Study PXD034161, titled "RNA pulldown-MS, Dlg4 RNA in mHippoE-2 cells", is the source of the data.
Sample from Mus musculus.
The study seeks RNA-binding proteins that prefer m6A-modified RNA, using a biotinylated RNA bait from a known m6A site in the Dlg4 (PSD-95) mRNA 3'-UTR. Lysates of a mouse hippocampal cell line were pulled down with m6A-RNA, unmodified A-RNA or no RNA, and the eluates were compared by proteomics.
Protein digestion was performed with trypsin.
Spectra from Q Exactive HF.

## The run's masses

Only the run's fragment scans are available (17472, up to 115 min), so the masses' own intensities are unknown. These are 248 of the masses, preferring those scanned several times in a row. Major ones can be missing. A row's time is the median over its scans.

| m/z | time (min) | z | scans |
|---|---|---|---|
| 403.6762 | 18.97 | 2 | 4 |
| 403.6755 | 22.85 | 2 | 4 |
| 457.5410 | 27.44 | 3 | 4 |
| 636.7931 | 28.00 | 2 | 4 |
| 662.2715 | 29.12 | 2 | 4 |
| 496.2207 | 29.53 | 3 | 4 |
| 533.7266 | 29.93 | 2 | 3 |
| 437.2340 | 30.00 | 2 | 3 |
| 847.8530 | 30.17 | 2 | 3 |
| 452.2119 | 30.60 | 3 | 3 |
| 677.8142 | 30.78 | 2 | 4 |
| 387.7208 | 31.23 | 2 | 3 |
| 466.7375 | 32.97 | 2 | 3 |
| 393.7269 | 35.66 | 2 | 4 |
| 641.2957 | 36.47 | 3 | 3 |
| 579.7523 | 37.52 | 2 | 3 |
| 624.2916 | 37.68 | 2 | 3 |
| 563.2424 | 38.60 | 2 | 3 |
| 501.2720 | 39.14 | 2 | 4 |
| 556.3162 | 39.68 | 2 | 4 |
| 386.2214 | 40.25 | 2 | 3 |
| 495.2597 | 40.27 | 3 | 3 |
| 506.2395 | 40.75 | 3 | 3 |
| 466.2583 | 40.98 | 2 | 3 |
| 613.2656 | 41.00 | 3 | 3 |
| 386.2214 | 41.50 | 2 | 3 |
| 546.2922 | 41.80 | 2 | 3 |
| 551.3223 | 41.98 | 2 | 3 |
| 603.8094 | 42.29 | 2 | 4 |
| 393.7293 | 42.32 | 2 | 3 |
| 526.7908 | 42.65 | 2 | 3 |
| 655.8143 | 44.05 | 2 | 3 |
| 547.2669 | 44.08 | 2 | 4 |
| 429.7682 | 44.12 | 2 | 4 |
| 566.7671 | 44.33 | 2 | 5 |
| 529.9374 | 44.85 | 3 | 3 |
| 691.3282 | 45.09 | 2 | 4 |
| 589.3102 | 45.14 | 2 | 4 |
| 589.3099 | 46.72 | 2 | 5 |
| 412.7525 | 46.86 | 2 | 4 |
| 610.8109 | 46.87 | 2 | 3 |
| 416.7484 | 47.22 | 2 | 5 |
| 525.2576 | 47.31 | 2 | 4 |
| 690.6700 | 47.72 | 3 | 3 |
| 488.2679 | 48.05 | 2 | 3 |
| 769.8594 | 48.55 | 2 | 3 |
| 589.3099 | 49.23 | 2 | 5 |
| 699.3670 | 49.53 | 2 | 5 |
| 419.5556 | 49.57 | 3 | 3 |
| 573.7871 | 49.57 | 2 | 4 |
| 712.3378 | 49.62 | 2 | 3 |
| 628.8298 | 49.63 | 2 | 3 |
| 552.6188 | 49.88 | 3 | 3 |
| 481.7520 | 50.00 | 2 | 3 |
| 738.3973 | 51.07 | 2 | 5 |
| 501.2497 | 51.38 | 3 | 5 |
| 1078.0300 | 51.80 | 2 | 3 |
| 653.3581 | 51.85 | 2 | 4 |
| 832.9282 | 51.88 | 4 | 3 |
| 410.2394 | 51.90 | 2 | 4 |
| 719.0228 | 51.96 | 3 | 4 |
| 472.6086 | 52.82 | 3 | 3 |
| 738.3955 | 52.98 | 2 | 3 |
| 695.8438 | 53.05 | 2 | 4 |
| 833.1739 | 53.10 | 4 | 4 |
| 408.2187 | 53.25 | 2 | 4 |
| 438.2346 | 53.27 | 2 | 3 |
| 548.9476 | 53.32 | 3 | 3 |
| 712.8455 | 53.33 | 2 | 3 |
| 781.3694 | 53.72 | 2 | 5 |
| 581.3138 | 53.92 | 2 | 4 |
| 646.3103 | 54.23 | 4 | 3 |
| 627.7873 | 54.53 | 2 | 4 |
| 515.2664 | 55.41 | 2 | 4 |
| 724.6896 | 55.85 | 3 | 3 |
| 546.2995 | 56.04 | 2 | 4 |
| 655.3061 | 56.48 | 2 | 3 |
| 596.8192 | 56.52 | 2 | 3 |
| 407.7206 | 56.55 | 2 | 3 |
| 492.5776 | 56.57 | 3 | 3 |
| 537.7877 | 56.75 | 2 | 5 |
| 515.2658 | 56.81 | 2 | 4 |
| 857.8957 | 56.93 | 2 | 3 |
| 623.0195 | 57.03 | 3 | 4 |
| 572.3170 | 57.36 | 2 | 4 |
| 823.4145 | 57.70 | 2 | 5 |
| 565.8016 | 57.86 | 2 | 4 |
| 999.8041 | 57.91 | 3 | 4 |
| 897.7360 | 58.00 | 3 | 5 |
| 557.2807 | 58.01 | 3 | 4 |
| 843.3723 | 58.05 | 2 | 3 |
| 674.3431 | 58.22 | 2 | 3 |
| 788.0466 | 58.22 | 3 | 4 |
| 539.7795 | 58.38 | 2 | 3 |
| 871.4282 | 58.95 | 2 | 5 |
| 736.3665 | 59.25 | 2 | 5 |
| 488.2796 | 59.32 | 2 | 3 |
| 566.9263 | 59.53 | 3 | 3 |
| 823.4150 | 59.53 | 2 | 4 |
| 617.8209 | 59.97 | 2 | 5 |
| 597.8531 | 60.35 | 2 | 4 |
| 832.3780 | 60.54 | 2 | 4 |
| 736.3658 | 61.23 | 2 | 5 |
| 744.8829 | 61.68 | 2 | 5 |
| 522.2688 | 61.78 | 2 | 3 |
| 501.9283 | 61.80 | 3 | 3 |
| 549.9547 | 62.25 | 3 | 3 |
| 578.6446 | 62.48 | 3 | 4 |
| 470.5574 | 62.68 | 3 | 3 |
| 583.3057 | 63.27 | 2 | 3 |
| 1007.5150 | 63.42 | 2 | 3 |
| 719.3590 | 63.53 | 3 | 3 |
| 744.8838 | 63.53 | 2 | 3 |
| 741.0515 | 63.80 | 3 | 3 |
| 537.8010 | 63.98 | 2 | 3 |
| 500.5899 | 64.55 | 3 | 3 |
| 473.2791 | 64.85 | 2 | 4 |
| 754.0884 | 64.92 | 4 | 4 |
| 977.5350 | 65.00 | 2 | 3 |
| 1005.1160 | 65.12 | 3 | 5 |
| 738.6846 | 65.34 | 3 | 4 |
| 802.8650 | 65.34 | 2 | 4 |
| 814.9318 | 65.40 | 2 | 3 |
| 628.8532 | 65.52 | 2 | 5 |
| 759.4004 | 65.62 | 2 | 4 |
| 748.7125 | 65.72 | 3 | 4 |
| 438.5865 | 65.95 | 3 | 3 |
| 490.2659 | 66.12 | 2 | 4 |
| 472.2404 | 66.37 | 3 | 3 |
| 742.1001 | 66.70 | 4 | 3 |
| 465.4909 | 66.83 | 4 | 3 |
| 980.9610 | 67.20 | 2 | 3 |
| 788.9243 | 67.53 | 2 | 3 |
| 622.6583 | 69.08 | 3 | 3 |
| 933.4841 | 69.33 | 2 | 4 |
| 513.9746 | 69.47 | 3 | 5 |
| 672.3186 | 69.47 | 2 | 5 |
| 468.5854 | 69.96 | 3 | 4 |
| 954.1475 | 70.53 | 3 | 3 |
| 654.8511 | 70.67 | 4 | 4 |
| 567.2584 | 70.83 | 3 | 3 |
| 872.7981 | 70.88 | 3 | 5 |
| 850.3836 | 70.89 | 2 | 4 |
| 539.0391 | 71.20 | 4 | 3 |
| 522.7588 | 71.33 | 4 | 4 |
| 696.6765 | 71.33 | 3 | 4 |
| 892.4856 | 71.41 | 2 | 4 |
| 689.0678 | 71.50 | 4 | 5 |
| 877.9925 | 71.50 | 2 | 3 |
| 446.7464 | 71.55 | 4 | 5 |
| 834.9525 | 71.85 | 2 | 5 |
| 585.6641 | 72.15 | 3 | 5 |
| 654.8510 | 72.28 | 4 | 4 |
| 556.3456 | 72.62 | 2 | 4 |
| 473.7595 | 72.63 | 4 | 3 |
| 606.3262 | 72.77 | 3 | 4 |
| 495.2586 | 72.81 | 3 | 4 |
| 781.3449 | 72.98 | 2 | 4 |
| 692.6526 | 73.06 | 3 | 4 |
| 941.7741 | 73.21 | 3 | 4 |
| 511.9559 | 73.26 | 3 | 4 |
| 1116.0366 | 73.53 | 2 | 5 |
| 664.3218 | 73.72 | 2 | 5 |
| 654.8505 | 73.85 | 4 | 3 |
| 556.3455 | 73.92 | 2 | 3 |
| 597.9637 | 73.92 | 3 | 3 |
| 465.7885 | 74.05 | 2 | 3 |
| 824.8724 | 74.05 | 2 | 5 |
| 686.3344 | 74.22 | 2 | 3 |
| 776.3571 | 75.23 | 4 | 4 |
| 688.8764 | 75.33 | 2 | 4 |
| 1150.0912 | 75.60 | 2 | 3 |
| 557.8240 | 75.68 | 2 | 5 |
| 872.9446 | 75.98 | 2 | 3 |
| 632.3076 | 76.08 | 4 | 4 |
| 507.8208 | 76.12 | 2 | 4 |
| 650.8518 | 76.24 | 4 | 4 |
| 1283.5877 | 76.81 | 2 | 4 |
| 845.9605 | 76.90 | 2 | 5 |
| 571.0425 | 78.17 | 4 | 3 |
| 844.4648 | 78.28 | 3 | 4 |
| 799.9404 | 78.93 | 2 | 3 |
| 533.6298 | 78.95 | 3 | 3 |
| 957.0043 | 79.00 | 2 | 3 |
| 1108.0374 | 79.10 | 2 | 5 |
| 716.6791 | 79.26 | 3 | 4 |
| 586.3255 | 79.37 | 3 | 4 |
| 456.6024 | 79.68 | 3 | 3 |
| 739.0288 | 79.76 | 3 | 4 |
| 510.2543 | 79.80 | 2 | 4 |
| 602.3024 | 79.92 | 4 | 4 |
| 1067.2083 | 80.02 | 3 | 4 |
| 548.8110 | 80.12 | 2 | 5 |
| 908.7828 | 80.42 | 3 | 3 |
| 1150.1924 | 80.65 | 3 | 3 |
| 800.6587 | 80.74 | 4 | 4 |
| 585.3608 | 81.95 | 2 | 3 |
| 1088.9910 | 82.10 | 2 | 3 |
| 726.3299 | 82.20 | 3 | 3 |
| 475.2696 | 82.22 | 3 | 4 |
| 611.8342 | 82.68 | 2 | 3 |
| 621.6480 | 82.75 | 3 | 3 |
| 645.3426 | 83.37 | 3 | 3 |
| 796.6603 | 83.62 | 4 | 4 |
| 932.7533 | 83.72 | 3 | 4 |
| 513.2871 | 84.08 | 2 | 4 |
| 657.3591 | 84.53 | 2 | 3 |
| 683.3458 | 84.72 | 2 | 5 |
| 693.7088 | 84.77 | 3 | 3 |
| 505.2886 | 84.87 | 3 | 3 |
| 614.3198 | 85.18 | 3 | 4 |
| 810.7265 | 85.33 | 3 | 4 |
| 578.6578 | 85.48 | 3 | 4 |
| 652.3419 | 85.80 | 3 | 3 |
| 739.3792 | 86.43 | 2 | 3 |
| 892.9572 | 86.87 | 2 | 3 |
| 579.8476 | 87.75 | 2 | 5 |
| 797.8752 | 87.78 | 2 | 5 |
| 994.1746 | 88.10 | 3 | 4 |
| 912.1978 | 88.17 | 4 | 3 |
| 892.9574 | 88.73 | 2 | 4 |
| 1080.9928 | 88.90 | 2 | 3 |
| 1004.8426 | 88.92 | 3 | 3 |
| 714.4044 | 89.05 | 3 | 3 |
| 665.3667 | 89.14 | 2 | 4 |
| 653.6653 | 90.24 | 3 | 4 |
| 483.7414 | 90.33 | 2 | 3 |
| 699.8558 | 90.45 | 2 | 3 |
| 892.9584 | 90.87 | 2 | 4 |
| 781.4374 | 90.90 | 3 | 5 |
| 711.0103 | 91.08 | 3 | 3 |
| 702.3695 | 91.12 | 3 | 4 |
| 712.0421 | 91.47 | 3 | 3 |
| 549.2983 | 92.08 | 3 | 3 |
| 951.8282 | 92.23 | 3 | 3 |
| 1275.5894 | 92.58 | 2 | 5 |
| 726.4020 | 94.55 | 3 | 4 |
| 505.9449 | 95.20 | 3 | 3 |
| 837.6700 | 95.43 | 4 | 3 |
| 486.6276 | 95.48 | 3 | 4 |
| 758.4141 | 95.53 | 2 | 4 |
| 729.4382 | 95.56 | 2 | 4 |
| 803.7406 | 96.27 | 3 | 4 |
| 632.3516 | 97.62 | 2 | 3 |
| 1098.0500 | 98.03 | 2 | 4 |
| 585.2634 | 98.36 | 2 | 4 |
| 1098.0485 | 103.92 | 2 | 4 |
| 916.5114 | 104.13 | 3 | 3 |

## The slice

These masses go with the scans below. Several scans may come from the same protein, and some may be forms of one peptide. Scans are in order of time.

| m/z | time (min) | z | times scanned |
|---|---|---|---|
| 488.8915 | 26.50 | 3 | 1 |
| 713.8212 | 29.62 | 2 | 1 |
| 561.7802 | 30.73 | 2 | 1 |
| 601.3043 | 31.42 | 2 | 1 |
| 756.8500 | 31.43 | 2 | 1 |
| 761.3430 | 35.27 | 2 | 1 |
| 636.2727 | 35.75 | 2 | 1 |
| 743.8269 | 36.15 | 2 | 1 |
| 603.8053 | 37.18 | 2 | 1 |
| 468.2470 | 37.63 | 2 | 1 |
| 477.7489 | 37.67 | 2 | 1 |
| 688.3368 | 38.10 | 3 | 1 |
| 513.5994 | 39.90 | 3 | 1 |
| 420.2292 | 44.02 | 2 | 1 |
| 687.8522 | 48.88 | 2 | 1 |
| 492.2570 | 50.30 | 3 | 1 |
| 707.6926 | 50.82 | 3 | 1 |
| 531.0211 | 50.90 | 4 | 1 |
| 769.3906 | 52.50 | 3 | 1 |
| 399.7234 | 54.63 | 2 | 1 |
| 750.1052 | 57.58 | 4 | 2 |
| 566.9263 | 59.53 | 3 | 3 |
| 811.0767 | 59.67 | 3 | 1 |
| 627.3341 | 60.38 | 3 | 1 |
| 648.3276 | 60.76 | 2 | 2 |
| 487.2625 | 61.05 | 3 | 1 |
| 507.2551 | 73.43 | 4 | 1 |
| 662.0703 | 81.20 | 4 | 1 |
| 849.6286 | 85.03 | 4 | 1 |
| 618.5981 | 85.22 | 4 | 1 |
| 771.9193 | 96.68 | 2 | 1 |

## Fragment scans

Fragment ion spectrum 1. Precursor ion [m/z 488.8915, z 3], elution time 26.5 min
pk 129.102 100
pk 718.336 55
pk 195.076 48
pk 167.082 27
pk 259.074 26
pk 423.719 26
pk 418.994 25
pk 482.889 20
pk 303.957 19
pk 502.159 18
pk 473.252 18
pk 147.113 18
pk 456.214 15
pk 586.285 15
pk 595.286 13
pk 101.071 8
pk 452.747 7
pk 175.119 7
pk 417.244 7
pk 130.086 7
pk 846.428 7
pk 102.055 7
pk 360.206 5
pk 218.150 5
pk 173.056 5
Sequences that fit:
- QM(+15.99)EDVKGDEAQAK	confident, 99%
Assigned peaks:
* 129.102 = y1-H2O+
* 718.336 = y7+
* 259.074 = b2-NH3+
* 423.719 = y8++
* 482.889 = precursor-H2O+++
* 502.159 = b4-H2O+
* 473.252 = y9++
* 147.113 = y1+
* 586.285 = y11-H2O++
* 595.286 = y11++
* 101.071 = a1+
* 417.244 = y4+
* 130.086 = y1-NH3+
* 846.428 = y8+
* 102.055 = imm E
* 218.150 = y2+
* 173.056 = int(GD)

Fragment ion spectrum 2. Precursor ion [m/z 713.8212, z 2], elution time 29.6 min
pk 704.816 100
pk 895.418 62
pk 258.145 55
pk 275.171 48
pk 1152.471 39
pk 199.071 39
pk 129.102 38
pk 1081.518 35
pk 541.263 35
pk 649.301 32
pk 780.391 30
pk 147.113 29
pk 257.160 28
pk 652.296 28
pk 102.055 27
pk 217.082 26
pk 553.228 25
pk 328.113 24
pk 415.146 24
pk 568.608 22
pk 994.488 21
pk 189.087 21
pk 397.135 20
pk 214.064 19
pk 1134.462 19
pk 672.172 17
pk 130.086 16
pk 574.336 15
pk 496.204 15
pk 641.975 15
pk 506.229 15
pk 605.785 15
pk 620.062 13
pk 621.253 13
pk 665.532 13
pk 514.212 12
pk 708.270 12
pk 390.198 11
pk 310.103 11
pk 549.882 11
Sequences that fit: no confident match

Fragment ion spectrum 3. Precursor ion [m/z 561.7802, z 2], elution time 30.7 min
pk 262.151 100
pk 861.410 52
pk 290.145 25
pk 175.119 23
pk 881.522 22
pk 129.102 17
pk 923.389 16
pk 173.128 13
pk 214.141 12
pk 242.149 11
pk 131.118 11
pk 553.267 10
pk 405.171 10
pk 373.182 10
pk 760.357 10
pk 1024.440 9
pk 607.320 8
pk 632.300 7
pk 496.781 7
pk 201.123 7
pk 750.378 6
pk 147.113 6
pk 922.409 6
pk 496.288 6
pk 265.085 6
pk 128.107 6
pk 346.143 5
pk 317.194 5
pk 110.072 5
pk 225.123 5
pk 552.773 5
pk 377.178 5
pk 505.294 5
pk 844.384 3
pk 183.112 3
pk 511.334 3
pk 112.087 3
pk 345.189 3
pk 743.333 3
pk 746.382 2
Sequences that fit: no peptide assigned

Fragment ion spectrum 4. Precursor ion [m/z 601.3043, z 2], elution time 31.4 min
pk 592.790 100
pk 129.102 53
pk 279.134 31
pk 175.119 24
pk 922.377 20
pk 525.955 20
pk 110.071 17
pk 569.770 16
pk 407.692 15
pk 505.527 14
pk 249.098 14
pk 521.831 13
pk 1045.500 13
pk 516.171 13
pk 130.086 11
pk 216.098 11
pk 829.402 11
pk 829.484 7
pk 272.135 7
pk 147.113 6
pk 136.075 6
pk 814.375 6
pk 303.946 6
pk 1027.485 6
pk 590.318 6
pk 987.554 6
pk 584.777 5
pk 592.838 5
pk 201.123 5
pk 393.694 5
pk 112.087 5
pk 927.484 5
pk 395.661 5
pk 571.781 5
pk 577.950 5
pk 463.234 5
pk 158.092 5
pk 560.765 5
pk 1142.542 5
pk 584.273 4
Sequences that fit:
- KNFYFETPR	tentative, 50%
- RGFMQGHVNR	doubtful, 10%
- another sequence or form	tentative, 40%
Assigned peaks for the first candidate:
* 592.790 = precursor-NH3++
* 175.119 = y1+
* 829.402 = b6+
* 136.075 = imm Y
* 1027.485 = b8+
* 112.087 = imm R-NH3
* 158.092 = y1-NH3+

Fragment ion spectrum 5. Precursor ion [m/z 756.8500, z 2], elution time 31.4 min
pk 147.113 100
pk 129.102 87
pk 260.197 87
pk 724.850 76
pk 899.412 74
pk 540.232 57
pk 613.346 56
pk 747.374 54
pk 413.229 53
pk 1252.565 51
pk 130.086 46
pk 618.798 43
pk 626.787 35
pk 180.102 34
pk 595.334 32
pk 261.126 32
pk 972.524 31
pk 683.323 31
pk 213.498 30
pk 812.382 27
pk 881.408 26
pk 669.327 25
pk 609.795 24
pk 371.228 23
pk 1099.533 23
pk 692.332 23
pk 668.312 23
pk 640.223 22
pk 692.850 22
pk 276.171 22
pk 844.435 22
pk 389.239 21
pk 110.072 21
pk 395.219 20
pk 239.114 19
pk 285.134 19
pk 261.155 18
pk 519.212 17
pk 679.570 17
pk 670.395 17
Sequences that fit:
- LM(+15.99)EEIM(+15.99)SEKENK	fairly confident, 90%
Assigned peaks:
* 147.113 = y1+
* 129.102 = y1-H2O+
* 724.850 = precursor-CH4SO++
* 130.086 = y1-NH3+
* 261.126 = b2+
* 881.408 = y7+
* 261.155 = y2+
* 519.212 = b4+

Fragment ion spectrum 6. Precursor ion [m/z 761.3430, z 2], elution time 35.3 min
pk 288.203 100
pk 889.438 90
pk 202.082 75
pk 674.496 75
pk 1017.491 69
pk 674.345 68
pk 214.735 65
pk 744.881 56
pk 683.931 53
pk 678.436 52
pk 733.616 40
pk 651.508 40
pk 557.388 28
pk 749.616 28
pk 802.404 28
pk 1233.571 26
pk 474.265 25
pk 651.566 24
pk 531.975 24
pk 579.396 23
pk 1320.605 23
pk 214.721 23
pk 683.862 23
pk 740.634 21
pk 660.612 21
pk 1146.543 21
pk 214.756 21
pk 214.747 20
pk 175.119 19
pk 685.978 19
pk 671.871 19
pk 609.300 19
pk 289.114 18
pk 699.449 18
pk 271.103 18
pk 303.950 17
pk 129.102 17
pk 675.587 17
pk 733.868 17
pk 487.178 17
Sequences that fit:
- SNSSEQSQAEADLR	confident, 99%
Assigned peaks:
* 288.203 = y2+
* 889.438 = y8+
* 202.082 = b2+
* 1017.491 = y9+
* 674.345 = y6+
* 802.404 = y7+
* 1233.571 = y11+
* 474.265 = y4+
* 1320.605 = y12+
* 1146.543 = y10+
* 175.119 = y1+
* 289.114 = b3+
* 271.103 = b3-H2O+
* 487.178 = b5-H2O+

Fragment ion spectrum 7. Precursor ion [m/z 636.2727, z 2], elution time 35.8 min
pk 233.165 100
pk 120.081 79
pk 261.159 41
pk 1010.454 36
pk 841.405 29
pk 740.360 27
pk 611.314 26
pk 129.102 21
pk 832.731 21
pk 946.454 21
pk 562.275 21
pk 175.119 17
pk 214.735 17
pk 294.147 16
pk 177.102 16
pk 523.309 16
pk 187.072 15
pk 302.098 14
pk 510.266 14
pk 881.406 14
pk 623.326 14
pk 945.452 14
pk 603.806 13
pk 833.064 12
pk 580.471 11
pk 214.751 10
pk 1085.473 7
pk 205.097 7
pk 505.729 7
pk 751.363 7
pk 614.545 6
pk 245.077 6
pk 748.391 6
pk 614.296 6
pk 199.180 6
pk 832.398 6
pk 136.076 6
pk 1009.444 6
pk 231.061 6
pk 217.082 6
Sequences that fit:
- ADDETETTFSR	confident, 99%
Assigned peaks:
* 120.081 = imm F
* 841.405 = y7+
* 740.360 = y6+
* 611.314 = y5+
* 175.119 = y1+
* 187.072 = b2+
* 302.098 = b3+
* 510.266 = y4+
* 1085.473 = y9+

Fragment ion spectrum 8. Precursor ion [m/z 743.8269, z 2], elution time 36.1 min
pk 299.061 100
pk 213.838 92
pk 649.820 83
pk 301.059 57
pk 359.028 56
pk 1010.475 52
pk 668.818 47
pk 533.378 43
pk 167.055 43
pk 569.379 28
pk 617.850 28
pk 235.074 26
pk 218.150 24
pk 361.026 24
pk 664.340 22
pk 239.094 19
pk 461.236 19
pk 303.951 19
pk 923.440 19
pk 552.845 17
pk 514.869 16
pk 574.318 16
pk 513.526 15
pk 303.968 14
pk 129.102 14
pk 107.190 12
Sequences that fit:
- M(+15.99)SGGQSGYELNEAK	fairly confident, 90%
Assigned peaks:
* 1010.475 = y9+
* 235.074 = b2+
* 218.150 = y2+
* 461.236 = y4+
* 923.440 = y8+
* 574.318 = y5+
* 129.102 = y1-H2O+

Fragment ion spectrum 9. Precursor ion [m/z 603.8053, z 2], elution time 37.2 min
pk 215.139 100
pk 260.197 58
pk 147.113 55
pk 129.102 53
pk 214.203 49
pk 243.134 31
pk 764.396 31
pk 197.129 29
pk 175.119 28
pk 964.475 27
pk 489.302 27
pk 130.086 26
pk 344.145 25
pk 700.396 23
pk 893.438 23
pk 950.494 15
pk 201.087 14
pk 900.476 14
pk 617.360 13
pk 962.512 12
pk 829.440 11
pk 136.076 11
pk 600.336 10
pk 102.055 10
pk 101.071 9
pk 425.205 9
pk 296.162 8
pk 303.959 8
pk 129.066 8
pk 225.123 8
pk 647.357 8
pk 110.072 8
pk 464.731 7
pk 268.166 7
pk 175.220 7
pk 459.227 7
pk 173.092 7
Sequences that fit:
- ELAEM(+15.99)QTQLK	confident, 99%
Assigned peaks:
* 215.139 = a2+
* 260.197 = y2+
* 147.113 = y1+
* 129.102 = y1-H2O+
* 243.134 = b2+
* 764.396 = y6+
* 964.475 = y8+
* 489.302 = y4+
* 130.086 = y1-NH3+
* 700.396 = y6-CH4SO+
* 893.438 = y7+
* 201.087 = int(AE)
* 900.476 = y8-CH4SO+
* 617.360 = y5+
* 829.440 = y7-CH4SO+
* 600.336 = y5-NH3+
* 102.055 = a1+
* 101.071 = imm Q
* 425.205 = b4-H2O+
* 296.162 = b3-H2O+
* 225.123 = b2-H2O+
* 173.092 = int(AE-CO)

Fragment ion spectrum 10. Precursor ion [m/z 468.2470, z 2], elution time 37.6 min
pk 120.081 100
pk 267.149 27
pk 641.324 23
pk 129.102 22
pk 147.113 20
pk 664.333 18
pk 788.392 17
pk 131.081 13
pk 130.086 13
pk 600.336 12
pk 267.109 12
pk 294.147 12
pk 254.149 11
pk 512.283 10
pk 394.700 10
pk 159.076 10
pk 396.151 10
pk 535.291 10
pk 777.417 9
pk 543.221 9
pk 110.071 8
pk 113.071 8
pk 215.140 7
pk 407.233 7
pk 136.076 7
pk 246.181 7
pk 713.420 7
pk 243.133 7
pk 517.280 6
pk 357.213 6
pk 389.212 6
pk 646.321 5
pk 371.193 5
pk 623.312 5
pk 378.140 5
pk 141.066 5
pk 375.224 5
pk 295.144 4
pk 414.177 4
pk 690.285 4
Sequences that fit:
- GTLEQIM(+15.99)K	confident, 99%
Assigned peaks:
* 129.102 = y1-H2O+
* 147.113 = y1+
* 664.333 = y5+
* 131.081 = a2+
* 130.086 = y1-NH3+
* 600.336 = y5-CH4SO+
* 294.147 = y2+
* 254.149 = b3-H2O+
* 159.076 = b2+
* 535.291 = y4+
* 777.417 = y6+
* 407.233 = y3+
* 713.420 = y6-CH4SO+
* 517.280 = y4-H2O+
* 357.213 = y6-CH4SO++
* 389.212 = y6++
* 646.321 = y5-H2O+
* 371.193 = int(LEQ)
* 141.066 = b2-H2O+
Likely co-fragmented peptide: FFEHEVK, 2+, precursor 468.24. Ions: y2+ 246.181, b2+ 295.144, y3+ 375.224, y4+ 512.283, y5+ 641.324, b5+ 690.285, y6+ 788.392

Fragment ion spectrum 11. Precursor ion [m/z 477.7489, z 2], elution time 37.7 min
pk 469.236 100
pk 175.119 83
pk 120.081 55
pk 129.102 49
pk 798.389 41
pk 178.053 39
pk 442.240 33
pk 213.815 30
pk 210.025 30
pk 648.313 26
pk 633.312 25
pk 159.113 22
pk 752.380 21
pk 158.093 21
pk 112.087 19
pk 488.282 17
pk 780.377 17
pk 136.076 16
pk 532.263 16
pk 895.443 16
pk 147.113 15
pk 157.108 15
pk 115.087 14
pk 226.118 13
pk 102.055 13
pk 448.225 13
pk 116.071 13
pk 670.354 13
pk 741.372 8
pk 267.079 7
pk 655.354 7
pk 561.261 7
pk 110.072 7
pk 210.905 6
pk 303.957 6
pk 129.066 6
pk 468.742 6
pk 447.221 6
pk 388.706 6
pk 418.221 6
Sequences that fit:
- RGGFNTFR	confident, 99%
Assigned peaks:
* 469.236 = precursor-NH3++
* 175.119 = y1+
* 120.081 = imm F
* 798.389 = y7+
* 633.312 = b6+
* 752.380 = a7+
* 158.093 = y1-NH3+
* 112.087 = imm R-NH3
* 780.377 = b7+
* 532.263 = b5+
* 157.108 = y1-H2O+
* 741.372 = y6+
* 468.742 = precursor-H2O++
* 418.221 = b4+

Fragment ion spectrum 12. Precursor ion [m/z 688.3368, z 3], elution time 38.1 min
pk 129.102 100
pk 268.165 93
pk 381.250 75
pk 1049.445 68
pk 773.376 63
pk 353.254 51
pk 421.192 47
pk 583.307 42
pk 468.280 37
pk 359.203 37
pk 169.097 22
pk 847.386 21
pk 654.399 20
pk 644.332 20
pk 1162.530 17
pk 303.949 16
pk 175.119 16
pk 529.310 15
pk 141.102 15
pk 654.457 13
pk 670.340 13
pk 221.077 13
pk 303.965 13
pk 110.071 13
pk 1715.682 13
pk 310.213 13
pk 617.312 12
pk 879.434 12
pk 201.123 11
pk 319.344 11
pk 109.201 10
Sequences that fit:
- RSQTSTADSDLKEDGIPSR	fairly confident, 90%
Assigned peaks:
* 268.165 = int(GIP)
* 1049.445 = b10+
* 773.376 = y7+
* 359.203 = y3+
* 847.386 = b8+
* 644.332 = y6+
* 1162.530 = b11+
* 175.119 = y1+
* 529.310 = y5+

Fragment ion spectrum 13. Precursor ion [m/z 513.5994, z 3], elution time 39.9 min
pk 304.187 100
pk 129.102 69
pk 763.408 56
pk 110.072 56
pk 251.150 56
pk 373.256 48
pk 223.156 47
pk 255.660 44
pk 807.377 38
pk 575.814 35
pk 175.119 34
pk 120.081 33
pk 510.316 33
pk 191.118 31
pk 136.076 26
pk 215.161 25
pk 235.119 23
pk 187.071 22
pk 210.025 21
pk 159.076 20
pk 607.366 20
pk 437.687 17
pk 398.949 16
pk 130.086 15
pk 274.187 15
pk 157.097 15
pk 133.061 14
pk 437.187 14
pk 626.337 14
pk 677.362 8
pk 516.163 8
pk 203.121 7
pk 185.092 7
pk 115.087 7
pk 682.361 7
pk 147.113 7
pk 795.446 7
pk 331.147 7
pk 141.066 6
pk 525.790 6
Sequences that fit:
- ADTTTGTKPTGVFSR	fairly confident, 90%
Assigned peaks:
* 763.408 = y7+
* 575.814 = y11++
* 175.119 = y1+
* 120.081 = imm F
* 187.071 = b2+
* 159.076 = a2+
* 626.337 = y12++

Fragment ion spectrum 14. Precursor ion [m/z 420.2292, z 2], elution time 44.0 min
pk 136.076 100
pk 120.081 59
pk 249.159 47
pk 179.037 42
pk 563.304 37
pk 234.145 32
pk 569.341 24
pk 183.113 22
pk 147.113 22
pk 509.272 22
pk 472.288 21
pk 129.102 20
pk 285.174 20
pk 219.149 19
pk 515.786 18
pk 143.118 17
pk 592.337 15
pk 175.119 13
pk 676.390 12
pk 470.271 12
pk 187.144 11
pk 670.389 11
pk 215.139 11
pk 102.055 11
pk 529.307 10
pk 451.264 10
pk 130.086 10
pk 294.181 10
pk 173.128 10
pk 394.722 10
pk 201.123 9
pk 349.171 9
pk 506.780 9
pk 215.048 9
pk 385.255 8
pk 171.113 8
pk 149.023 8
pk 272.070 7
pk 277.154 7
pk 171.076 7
Sequences that fit:
- YLTLDSK	confident, 98%
Assigned peaks:
* 136.076 = imm Y
* 249.159 = a2+
* 563.304 = y5+
* 234.145 = y2+
* 147.113 = y1+
* 129.102 = y1-H2O+
* 676.390 = y6+
* 130.086 = y1-NH3+
* 349.171 = y3+
* 277.154 = b2+

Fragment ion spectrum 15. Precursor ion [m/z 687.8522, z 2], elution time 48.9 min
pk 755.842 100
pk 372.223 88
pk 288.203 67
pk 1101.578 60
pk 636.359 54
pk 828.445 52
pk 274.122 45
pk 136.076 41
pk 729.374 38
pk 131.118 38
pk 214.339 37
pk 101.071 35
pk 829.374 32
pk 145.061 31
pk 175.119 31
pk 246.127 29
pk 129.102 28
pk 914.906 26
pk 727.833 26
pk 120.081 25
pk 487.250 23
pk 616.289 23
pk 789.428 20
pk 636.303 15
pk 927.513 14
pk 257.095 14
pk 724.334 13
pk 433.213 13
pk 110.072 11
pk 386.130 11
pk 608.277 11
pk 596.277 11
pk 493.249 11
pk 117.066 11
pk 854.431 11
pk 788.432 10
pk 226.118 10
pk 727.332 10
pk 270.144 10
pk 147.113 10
Sequences that fit:
- LC(+57.02)SSVVIEDPQK	confident, 99%
Assigned peaks:
* 372.223 = y3+
* 1101.578 = y10+
* 828.445 = y7+
* 274.122 = b2+
* 729.374 = y6+
* 101.071 = imm Q
* 246.127 = a2+
* 129.102 = y1-H2O+
* 487.250 = y4+
* 616.289 = y5+
* 927.513 = y8+
* 147.113 = y1+

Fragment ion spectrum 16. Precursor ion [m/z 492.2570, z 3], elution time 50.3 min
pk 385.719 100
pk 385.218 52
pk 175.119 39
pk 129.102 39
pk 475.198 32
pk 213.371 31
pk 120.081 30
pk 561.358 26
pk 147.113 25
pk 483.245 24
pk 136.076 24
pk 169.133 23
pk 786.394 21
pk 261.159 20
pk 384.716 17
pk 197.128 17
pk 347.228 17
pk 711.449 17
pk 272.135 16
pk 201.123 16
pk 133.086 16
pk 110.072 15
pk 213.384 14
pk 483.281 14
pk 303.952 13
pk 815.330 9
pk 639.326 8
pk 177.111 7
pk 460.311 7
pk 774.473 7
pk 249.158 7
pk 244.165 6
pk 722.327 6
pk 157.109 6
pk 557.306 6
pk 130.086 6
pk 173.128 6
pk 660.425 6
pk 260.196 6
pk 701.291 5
Sequences that fit:
- KADC(+57.02)PENVTLSLK	confident, 99%
Assigned peaks:
* 129.102 = y1-H2O+
* 475.198 = b4+
* 561.358 = y5+
* 147.113 = y1+
* 347.228 = y3+
* 815.330 = b7+
* 460.311 = y4+
* 774.473 = y7+
* 130.086 = y1-NH3+
* 660.425 = y6+
* 260.196 = y2+
* 701.291 = b6+

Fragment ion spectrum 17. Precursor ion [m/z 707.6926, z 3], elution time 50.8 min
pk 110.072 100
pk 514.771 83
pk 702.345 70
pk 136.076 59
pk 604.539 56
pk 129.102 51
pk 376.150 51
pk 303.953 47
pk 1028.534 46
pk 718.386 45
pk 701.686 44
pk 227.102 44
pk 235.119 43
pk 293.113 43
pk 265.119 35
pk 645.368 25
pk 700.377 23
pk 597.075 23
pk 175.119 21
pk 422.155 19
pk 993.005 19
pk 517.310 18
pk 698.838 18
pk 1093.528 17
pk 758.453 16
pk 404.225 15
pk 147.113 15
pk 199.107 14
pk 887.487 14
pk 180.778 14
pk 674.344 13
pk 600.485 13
Sequences that fit:
- HPELLQPYDPEKNEVNAK	fairly confident, 90%
Assigned peaks:
* 110.072 = imm H
* 514.771 = y9++
* 702.345 = y12++
* 136.076 = imm Y
* 129.102 = y1-H2O+
* 376.150 = int(PYD)
* 1028.534 = y9+
* 718.386 = b6+
* 701.686 = precursor-H2O+++
* 227.102 = int(PE)
* 235.119 = b2+
* 700.377 = b6-H2O+
* 1093.528 = b9+
* 147.113 = y1+
* 199.107 = int(PE-CO)
* 674.344 = y6+

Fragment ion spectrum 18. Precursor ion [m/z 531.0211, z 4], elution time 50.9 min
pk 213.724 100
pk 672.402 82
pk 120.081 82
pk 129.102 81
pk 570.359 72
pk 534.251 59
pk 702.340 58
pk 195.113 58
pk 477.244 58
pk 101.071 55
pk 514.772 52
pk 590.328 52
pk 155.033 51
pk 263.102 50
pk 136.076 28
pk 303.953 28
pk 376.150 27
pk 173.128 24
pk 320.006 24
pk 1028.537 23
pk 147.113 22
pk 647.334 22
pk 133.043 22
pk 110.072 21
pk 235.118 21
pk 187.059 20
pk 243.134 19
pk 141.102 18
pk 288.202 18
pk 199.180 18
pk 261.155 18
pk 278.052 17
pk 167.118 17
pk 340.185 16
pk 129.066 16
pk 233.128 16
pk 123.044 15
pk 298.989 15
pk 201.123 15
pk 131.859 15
Same neutral mass as scan 17, at another charge and at about the same time. Recurring here: scan 17's b2+, y1+, y9+, y9++ and y12++.
Sequences that fit:
- HPELLQPYDPEKNEVNAK	fairly confident, 90%
Assigned peaks:
* 129.102 = y1-H2O+
* 702.340 = y12++
* 477.244 = b4+
* 101.071 = imm Q
* 514.772 = y9++
* 590.328 = b5+
* 136.076 = imm Y
* 376.150 = int(PYD)
* 1028.537 = y9+
* 147.113 = y1+
* 110.072 = imm H
* 235.118 = b2+
* 340.185 = int(PEL)
* 201.123 = y2-NH3+

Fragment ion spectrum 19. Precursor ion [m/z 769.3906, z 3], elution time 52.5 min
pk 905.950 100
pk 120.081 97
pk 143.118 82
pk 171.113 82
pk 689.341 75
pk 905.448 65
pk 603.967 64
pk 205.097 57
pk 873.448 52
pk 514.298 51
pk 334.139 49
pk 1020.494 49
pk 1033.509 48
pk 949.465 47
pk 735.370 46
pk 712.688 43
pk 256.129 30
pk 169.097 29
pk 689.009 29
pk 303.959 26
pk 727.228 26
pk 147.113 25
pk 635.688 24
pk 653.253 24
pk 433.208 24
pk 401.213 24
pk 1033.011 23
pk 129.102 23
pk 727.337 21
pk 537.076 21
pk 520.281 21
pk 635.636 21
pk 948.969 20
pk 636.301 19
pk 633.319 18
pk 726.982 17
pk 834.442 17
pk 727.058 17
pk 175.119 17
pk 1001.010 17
Sequences that fit:
- GIAPASPM(+15.99)LGNAGNPNKADIPER	fairly confident, 90%
Assigned peaks:
* 905.950 = y17++ M+1
* 143.118 = a2+
* 171.113 = b2+
* 689.341 = y13-H2O++
* 905.448 = y17++
* 873.448 = y17-CH4SO++
* 514.298 = y4+
* 1033.509 = y20++ M+1
* 712.688 = y21+++
* 256.129 = int(PAS)
* 689.009 = y20+++
* 401.213 = y3+
* 1033.011 = y20++
* 520.281 = y9++
* 948.969 = y18++
* 175.119 = y1+
* 1001.010 = y20-CH4SO++

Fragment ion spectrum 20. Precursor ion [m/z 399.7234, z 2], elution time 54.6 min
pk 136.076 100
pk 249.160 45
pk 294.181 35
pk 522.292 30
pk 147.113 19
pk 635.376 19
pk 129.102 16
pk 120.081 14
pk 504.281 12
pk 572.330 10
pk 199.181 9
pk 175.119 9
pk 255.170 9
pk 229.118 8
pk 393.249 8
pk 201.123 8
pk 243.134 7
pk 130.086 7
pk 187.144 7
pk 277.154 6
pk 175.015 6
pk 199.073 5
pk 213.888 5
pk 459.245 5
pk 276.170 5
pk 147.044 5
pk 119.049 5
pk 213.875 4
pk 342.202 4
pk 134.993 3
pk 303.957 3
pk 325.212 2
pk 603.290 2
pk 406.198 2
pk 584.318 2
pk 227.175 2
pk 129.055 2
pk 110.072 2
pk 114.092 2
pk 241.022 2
Sequences that fit: unassigned

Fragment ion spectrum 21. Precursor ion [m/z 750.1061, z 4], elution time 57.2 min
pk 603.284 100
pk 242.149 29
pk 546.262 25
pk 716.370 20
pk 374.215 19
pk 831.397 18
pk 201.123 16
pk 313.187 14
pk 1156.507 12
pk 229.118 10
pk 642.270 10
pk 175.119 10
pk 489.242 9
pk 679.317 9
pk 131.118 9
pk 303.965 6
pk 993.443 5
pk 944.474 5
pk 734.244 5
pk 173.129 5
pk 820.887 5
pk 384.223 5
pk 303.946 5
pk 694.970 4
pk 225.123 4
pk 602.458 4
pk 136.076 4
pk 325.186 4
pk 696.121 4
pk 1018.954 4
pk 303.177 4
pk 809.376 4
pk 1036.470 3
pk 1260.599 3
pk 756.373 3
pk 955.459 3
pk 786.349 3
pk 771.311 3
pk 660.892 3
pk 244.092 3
Sequences that fit:
- LQAALDNEAGGRPAM(+15.99)EPGN(+0.98)GSLDLGGDAAGR	fairly confident, 90%
Assigned peaks:
* 603.284 = y7+
* 242.149 = b2+
* 546.262 = y6+
* 716.370 = y8+
* 374.215 = y4+
* 831.397 = y9+
* 201.123 = int(SL)
* 313.187 = b3+
* 229.118 = int(LD)
* 175.119 = y1+
* 489.242 = y5+
* 679.317 = y15++
* 944.474 = y10+
* 173.129 = int(SL-CO)
* 820.887 = b16++
* 384.223 = b4+
* 225.123 = b2-NH3+
* 1018.954 = b21-NH3++
* 303.177 = y3+
* 1036.470 = y22++
* 756.373 = b15++
* 244.092 = int(NE)

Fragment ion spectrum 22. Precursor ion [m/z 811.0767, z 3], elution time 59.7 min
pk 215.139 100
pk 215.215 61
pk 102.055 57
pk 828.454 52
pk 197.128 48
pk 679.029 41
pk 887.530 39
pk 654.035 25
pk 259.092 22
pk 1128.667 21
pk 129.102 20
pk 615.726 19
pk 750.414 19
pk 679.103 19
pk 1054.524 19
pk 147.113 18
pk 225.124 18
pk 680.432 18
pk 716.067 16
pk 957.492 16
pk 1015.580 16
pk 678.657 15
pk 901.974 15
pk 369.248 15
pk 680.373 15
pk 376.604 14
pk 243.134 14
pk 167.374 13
Sequences that fit:
- ELEEQM(+15.99)GVNEQLQGQLNSLKK	fairly confident, 90%
Assigned peaks:
* 215.139 = a2+
* 102.055 = a1+
* 828.454 = y15++
* 887.530 = y8+
* 259.092 = int(EE)
* 1128.667 = y10+
* 129.102 = y1-H2O+
* 750.414 = y13++
* 147.113 = y1+
* 225.124 = b2-H2O+
* 957.492 = y17-NH3++
* 1015.580 = y9+
* 901.974 = y16++
* 243.134 = b2+

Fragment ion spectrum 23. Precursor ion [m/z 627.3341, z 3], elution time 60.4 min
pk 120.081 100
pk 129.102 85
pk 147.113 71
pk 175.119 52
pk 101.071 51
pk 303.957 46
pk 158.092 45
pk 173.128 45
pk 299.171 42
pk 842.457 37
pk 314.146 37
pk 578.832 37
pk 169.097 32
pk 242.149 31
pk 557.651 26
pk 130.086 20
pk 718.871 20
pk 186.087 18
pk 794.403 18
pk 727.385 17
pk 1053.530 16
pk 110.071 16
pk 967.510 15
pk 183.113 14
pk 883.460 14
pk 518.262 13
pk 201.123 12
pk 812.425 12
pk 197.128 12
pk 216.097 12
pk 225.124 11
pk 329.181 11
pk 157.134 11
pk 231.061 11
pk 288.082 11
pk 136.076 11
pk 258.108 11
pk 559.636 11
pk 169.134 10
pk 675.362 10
Sequences that fit:
- NAQLQSLELAHADQLTK	fairly confident, 90%
Assigned peaks:
* 129.102 = y1-H2O+
* 147.113 = y1+
* 101.071 = imm Q
* 158.092 = a2+
* 314.146 = b3+
* 130.086 = y1-NH3+
* 718.871 = y13-NH3++
* 186.087 = b2+
* 727.385 = y13++
* 110.071 = imm H
* 883.460 = y8+
* 812.425 = y7+
* 329.181 = y6-H2O++
* 675.362 = y6+

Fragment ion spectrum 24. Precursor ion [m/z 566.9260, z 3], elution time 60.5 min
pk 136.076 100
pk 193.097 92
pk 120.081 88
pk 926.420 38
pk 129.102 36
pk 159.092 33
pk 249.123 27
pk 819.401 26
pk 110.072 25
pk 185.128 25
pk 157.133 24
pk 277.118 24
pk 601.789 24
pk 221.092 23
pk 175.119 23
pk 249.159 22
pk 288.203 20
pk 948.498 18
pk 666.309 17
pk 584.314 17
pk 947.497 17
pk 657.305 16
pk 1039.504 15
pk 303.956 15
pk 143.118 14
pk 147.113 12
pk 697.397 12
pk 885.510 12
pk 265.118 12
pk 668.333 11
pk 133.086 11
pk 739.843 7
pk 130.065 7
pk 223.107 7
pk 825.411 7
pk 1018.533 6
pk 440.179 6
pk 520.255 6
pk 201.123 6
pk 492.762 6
Sequences that fit:
- GYFEYIEEDKYSR	confident, 99%
Assigned peaks:
* 136.076 = imm Y
* 193.097 = a2+
* 120.081 = imm F
* 926.420 = y7+
* 249.123 = int(FE-CO)
* 277.118 = int(FE)
* 601.789 = y9++
* 221.092 = b2+
* 175.119 = y1+
* 666.309 = y10++
* 657.305 = y10-H2O++
* 1039.504 = y8+
* 668.333 = y5+
* 739.843 = y11++
* 440.179 = int(YFE)
* 520.255 = y8++

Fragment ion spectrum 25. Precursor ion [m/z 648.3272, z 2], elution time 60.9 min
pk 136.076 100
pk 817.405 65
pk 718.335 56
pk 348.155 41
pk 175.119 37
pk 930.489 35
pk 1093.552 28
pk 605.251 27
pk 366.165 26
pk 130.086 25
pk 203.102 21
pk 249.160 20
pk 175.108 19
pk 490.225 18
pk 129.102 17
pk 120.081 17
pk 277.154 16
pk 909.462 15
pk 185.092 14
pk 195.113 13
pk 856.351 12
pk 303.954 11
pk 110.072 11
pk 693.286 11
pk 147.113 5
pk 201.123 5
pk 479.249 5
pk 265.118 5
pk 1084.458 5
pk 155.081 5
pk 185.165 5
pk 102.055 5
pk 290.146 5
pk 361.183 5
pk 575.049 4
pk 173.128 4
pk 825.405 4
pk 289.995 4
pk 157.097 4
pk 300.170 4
Sequences that fit:
- TTYLVLDEADR	confident, 99%
Assigned peaks:
* 136.076 = imm Y
* 817.405 = y7+
* 718.335 = y6+
* 348.155 = b3-H2O+
* 175.119 = y1+
* 930.489 = y8+
* 1093.552 = y9+
* 605.251 = y5+
* 366.165 = b3+
* 203.102 = b2+
* 249.160 = int(YL-CO)
* 175.108 = a2+
* 490.225 = y4+
* 277.154 = int(YL)
* 185.092 = b2-H2O+
* 479.249 = b4+
* 265.118 = int(TY)
* 102.055 = imm E
* 290.146 = y2+
* 361.183 = y3+

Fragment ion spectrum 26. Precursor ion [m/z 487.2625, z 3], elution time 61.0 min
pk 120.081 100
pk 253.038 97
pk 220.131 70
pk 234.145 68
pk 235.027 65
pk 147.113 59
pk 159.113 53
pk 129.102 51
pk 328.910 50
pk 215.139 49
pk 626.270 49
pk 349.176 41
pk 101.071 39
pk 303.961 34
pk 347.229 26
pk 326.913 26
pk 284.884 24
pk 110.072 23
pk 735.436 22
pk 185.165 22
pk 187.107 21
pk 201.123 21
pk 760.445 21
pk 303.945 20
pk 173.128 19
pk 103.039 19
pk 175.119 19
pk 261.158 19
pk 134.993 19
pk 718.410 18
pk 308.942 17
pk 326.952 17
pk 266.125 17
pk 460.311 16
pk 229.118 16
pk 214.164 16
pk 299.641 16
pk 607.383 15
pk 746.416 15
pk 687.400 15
Sequences that fit:
- AGHVC(+57.02)TVQFLISK	confident, 99%
Assigned peaks:
* 120.081 = imm F
* 234.145 = y2+
* 147.113 = y1+
* 129.102 = y1-H2O+
* 626.270 = b6+
* 101.071 = a2+
* 347.229 = y3+
* 110.072 = imm H
* 735.436 = y6+
* 718.410 = y6-NH3+
* 266.125 = b3+
* 460.311 = y4+
* 607.383 = y5+

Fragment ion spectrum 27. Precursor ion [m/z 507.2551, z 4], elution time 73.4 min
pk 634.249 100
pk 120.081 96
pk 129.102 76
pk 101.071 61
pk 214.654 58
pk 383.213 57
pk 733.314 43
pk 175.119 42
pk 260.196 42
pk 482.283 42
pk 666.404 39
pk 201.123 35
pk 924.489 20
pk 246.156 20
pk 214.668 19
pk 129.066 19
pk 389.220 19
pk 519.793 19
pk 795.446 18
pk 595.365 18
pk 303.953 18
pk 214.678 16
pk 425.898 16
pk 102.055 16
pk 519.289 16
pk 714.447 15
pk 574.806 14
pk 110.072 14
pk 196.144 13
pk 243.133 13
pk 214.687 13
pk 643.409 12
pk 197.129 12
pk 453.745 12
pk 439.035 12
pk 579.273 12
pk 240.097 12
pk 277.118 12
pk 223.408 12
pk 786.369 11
Sequences that fit:
- KC(+57.02)ESEVQQLEEALVHAR	confident, 99%
Assigned peaks:
* 634.249 = b5+
* 101.071 = imm Q
* 383.213 = y3+
* 733.314 = b6+
* 175.119 = y1+
* 482.283 = y4+
* 666.404 = y6+
* 924.489 = y8+
* 246.156 = y2+
* 519.793 = y9++ M+1
* 795.446 = y7+
* 595.365 = y5+
* 102.055 = imm E
* 519.289 = y9++
* 574.806 = y10-NH3++
* 110.072 = imm H
* 243.133 = int(LE)
* 453.745 = y8-H2O++

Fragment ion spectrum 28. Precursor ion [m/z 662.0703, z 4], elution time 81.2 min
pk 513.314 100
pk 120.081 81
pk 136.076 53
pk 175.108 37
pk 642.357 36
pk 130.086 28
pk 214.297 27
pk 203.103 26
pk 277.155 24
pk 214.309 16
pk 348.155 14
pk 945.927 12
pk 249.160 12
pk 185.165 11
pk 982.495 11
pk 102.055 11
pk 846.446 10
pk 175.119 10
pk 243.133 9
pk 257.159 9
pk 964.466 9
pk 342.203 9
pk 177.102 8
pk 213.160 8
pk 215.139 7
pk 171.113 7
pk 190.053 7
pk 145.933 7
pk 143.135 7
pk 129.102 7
Sequences that fit:
- TTYLVLDEADRM(+15.99)LDM(+15.99)GFEPQIR	tentative, 60%
- another sequence or form	tentative, 40%
Assigned peaks:
* 513.314 = y4+
* 120.081 = imm F
* 136.076 = imm Y
* 175.108 = a2+
* 642.357 = y5+
* 203.103 = b2+
* 277.155 = int(YL)
* 348.155 = b3-H2O+
* 249.160 = int(YL-CO)
* 185.165 = int(LV-CO)
* 102.055 = imm E
* 846.446 = y7+
* 175.119 = y1+
* 257.159 = y4++
* 213.160 = int(LV)

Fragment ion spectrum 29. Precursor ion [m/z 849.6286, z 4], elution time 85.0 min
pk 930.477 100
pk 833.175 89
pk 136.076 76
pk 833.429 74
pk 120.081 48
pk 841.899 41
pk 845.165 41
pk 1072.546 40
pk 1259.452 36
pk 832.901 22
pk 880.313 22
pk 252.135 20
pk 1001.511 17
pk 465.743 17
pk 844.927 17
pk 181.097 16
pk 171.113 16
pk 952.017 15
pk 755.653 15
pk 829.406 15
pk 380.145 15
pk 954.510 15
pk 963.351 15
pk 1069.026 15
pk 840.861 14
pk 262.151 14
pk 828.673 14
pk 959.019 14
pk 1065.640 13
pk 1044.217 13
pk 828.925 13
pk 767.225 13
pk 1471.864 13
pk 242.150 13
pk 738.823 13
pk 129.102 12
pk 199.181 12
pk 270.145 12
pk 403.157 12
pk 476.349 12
Sequences that fit: unassigned

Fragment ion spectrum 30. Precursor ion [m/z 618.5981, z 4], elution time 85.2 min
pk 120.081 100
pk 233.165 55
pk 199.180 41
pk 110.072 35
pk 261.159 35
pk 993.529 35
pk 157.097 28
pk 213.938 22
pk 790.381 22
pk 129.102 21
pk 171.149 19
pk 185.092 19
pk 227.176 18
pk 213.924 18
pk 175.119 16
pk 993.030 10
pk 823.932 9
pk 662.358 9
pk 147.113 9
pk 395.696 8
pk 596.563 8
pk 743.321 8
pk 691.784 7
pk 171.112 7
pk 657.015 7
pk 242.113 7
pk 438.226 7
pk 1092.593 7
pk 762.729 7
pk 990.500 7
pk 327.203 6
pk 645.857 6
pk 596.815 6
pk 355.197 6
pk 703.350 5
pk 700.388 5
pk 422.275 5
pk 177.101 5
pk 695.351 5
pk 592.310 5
Sequences that fit: no reliable match

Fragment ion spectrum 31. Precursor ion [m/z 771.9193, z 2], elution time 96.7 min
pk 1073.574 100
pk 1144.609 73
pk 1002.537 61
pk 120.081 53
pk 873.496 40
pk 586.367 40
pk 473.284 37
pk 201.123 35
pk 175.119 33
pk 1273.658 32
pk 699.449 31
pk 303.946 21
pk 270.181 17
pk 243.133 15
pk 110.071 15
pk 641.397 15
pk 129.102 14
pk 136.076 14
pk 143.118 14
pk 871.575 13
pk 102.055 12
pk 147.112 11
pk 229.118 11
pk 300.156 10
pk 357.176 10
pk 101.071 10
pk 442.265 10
Sequences that fit: no confident match

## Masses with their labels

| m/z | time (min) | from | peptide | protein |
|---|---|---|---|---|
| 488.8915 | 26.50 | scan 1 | QM(+15.99)EDVKGDEAQAK | Cgnl1 |
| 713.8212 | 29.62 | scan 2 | unlabelled | - |
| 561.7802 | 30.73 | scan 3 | unlabelled | - |
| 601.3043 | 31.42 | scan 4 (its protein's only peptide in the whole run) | KNFYFETPR (uncertain) | Btnl6, if the peptide is right (rests on one peptide) |
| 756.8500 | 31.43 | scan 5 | LM(+15.99)EEIM(+15.99)SEKENK | Ddx5 |
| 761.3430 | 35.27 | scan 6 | SNSSEQSQAEADLR | Cgnl1 |
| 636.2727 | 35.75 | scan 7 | ADDETETTFSR | Helz |
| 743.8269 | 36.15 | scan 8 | M(+15.99)SGGQSGYELNEAK | Wwc2 |
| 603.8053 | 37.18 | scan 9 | ELAEM(+15.99)QTQLK | Cgnl1 |
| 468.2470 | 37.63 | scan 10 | GTLEQIM(+15.99)K | Mark3 (or a close relative) |
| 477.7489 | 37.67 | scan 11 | RGGFNTFR | Ddx5 |
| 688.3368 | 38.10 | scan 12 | RSQTSTADSDLKEDGIPSR | Mark3 |
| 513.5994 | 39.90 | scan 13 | ADTTTGTKPTGVFSR | Uncharacterized protein C19orf47 homolog (G5E8E3) |
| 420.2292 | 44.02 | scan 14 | YLTLDSK | Gemin4 |
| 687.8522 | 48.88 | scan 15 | LC(+57.02)SSVVIEDPQK | Cgnl1 |
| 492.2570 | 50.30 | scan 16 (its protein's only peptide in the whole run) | KADC(+57.02)PENVTLSLK | Isg20l2 (rests on one peptide) |
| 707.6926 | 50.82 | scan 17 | HPELLQPYDPEKNEVNAK | Cgnl1 |
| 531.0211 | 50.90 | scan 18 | HPELLQPYDPEKNEVNAK | Cgnl1 |
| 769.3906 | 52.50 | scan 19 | GIAPASPM(+15.99)LGNAGNPNKADIPER | Mark3 |
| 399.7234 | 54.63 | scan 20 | unlabelled | - |
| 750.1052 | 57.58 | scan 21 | LQAALDNEAGGRPAM(+15.99)EPGN(+0.98)GSLDLGGDAAGR | Hnrnpu |
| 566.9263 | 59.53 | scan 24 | GYFEYIEEDKYSR | Hnrnpu (or a close relative) |
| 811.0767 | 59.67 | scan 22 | ELEEQM(+15.99)GVNEQLQGQLNSLKK | Cgnl1 |
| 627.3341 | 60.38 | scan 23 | NAQLQSLELAHADQLTK | Ankrd17 |
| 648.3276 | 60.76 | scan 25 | TTYLVLDEADR | Ddx5 |
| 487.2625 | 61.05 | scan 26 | AGHVC(+57.02)TVQFLISK | Ankrd17 |
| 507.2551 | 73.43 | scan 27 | KC(+57.02)ESEVQQLEEALVHAR | Cgnl1 |
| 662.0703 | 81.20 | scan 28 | TTYLVLDEADRM(+15.99)LDM(+15.99)GFEPQIR (uncertain) | Ddx5, if the peptide is right |
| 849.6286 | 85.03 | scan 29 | unlabelled | - |
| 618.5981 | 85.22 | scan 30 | unlabelled | - |
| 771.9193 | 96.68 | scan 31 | unlabelled | - |

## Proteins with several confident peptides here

- Scans 1, 6, 9, 15, 17, 18, 22 and 27: 7 peptides of Cingulin-like protein 1 (Cgnl1, Q6AW69). These scans cover residues 149-166, 219-230, 806-819, 847-859, 864-880, 981-990 and 1231-1251 of its 1297 residues.
- Scans 5, 11 and 25: 3 peptides of Probable ATP-dependent RNA helicase DDX5 (Ddx5, Q61656). These scans cover residues 242-252, 332-343 and 502-509 of its 614 residues. Scan 28 may belong here too.
- Scans 10, 12 and 19: 3 peptides of MAP/microtubule affinity-regulating kinase 3 (Mark3, Q03141). These scans cover residues 296-303, 435-453 and 464-486 of its 753 residues. 1 of the peptides could also come from a close relative.
- Scans 21 and 24: 2 peptides of Heterogeneous nuclear ribonucleoprotein U (Hnrnpu, Q8VEK3). These scans cover residues 38-68 and 232-244 of its 800 residues. 1 of the peptides could also come from a close relative.
- Scans 23 and 26: 2 peptides of Ankyrin repeat domain-containing protein 17 (Ankrd17, Q99NH0). These scans cover residues 636-648 and 825-841 of its 2603 residues.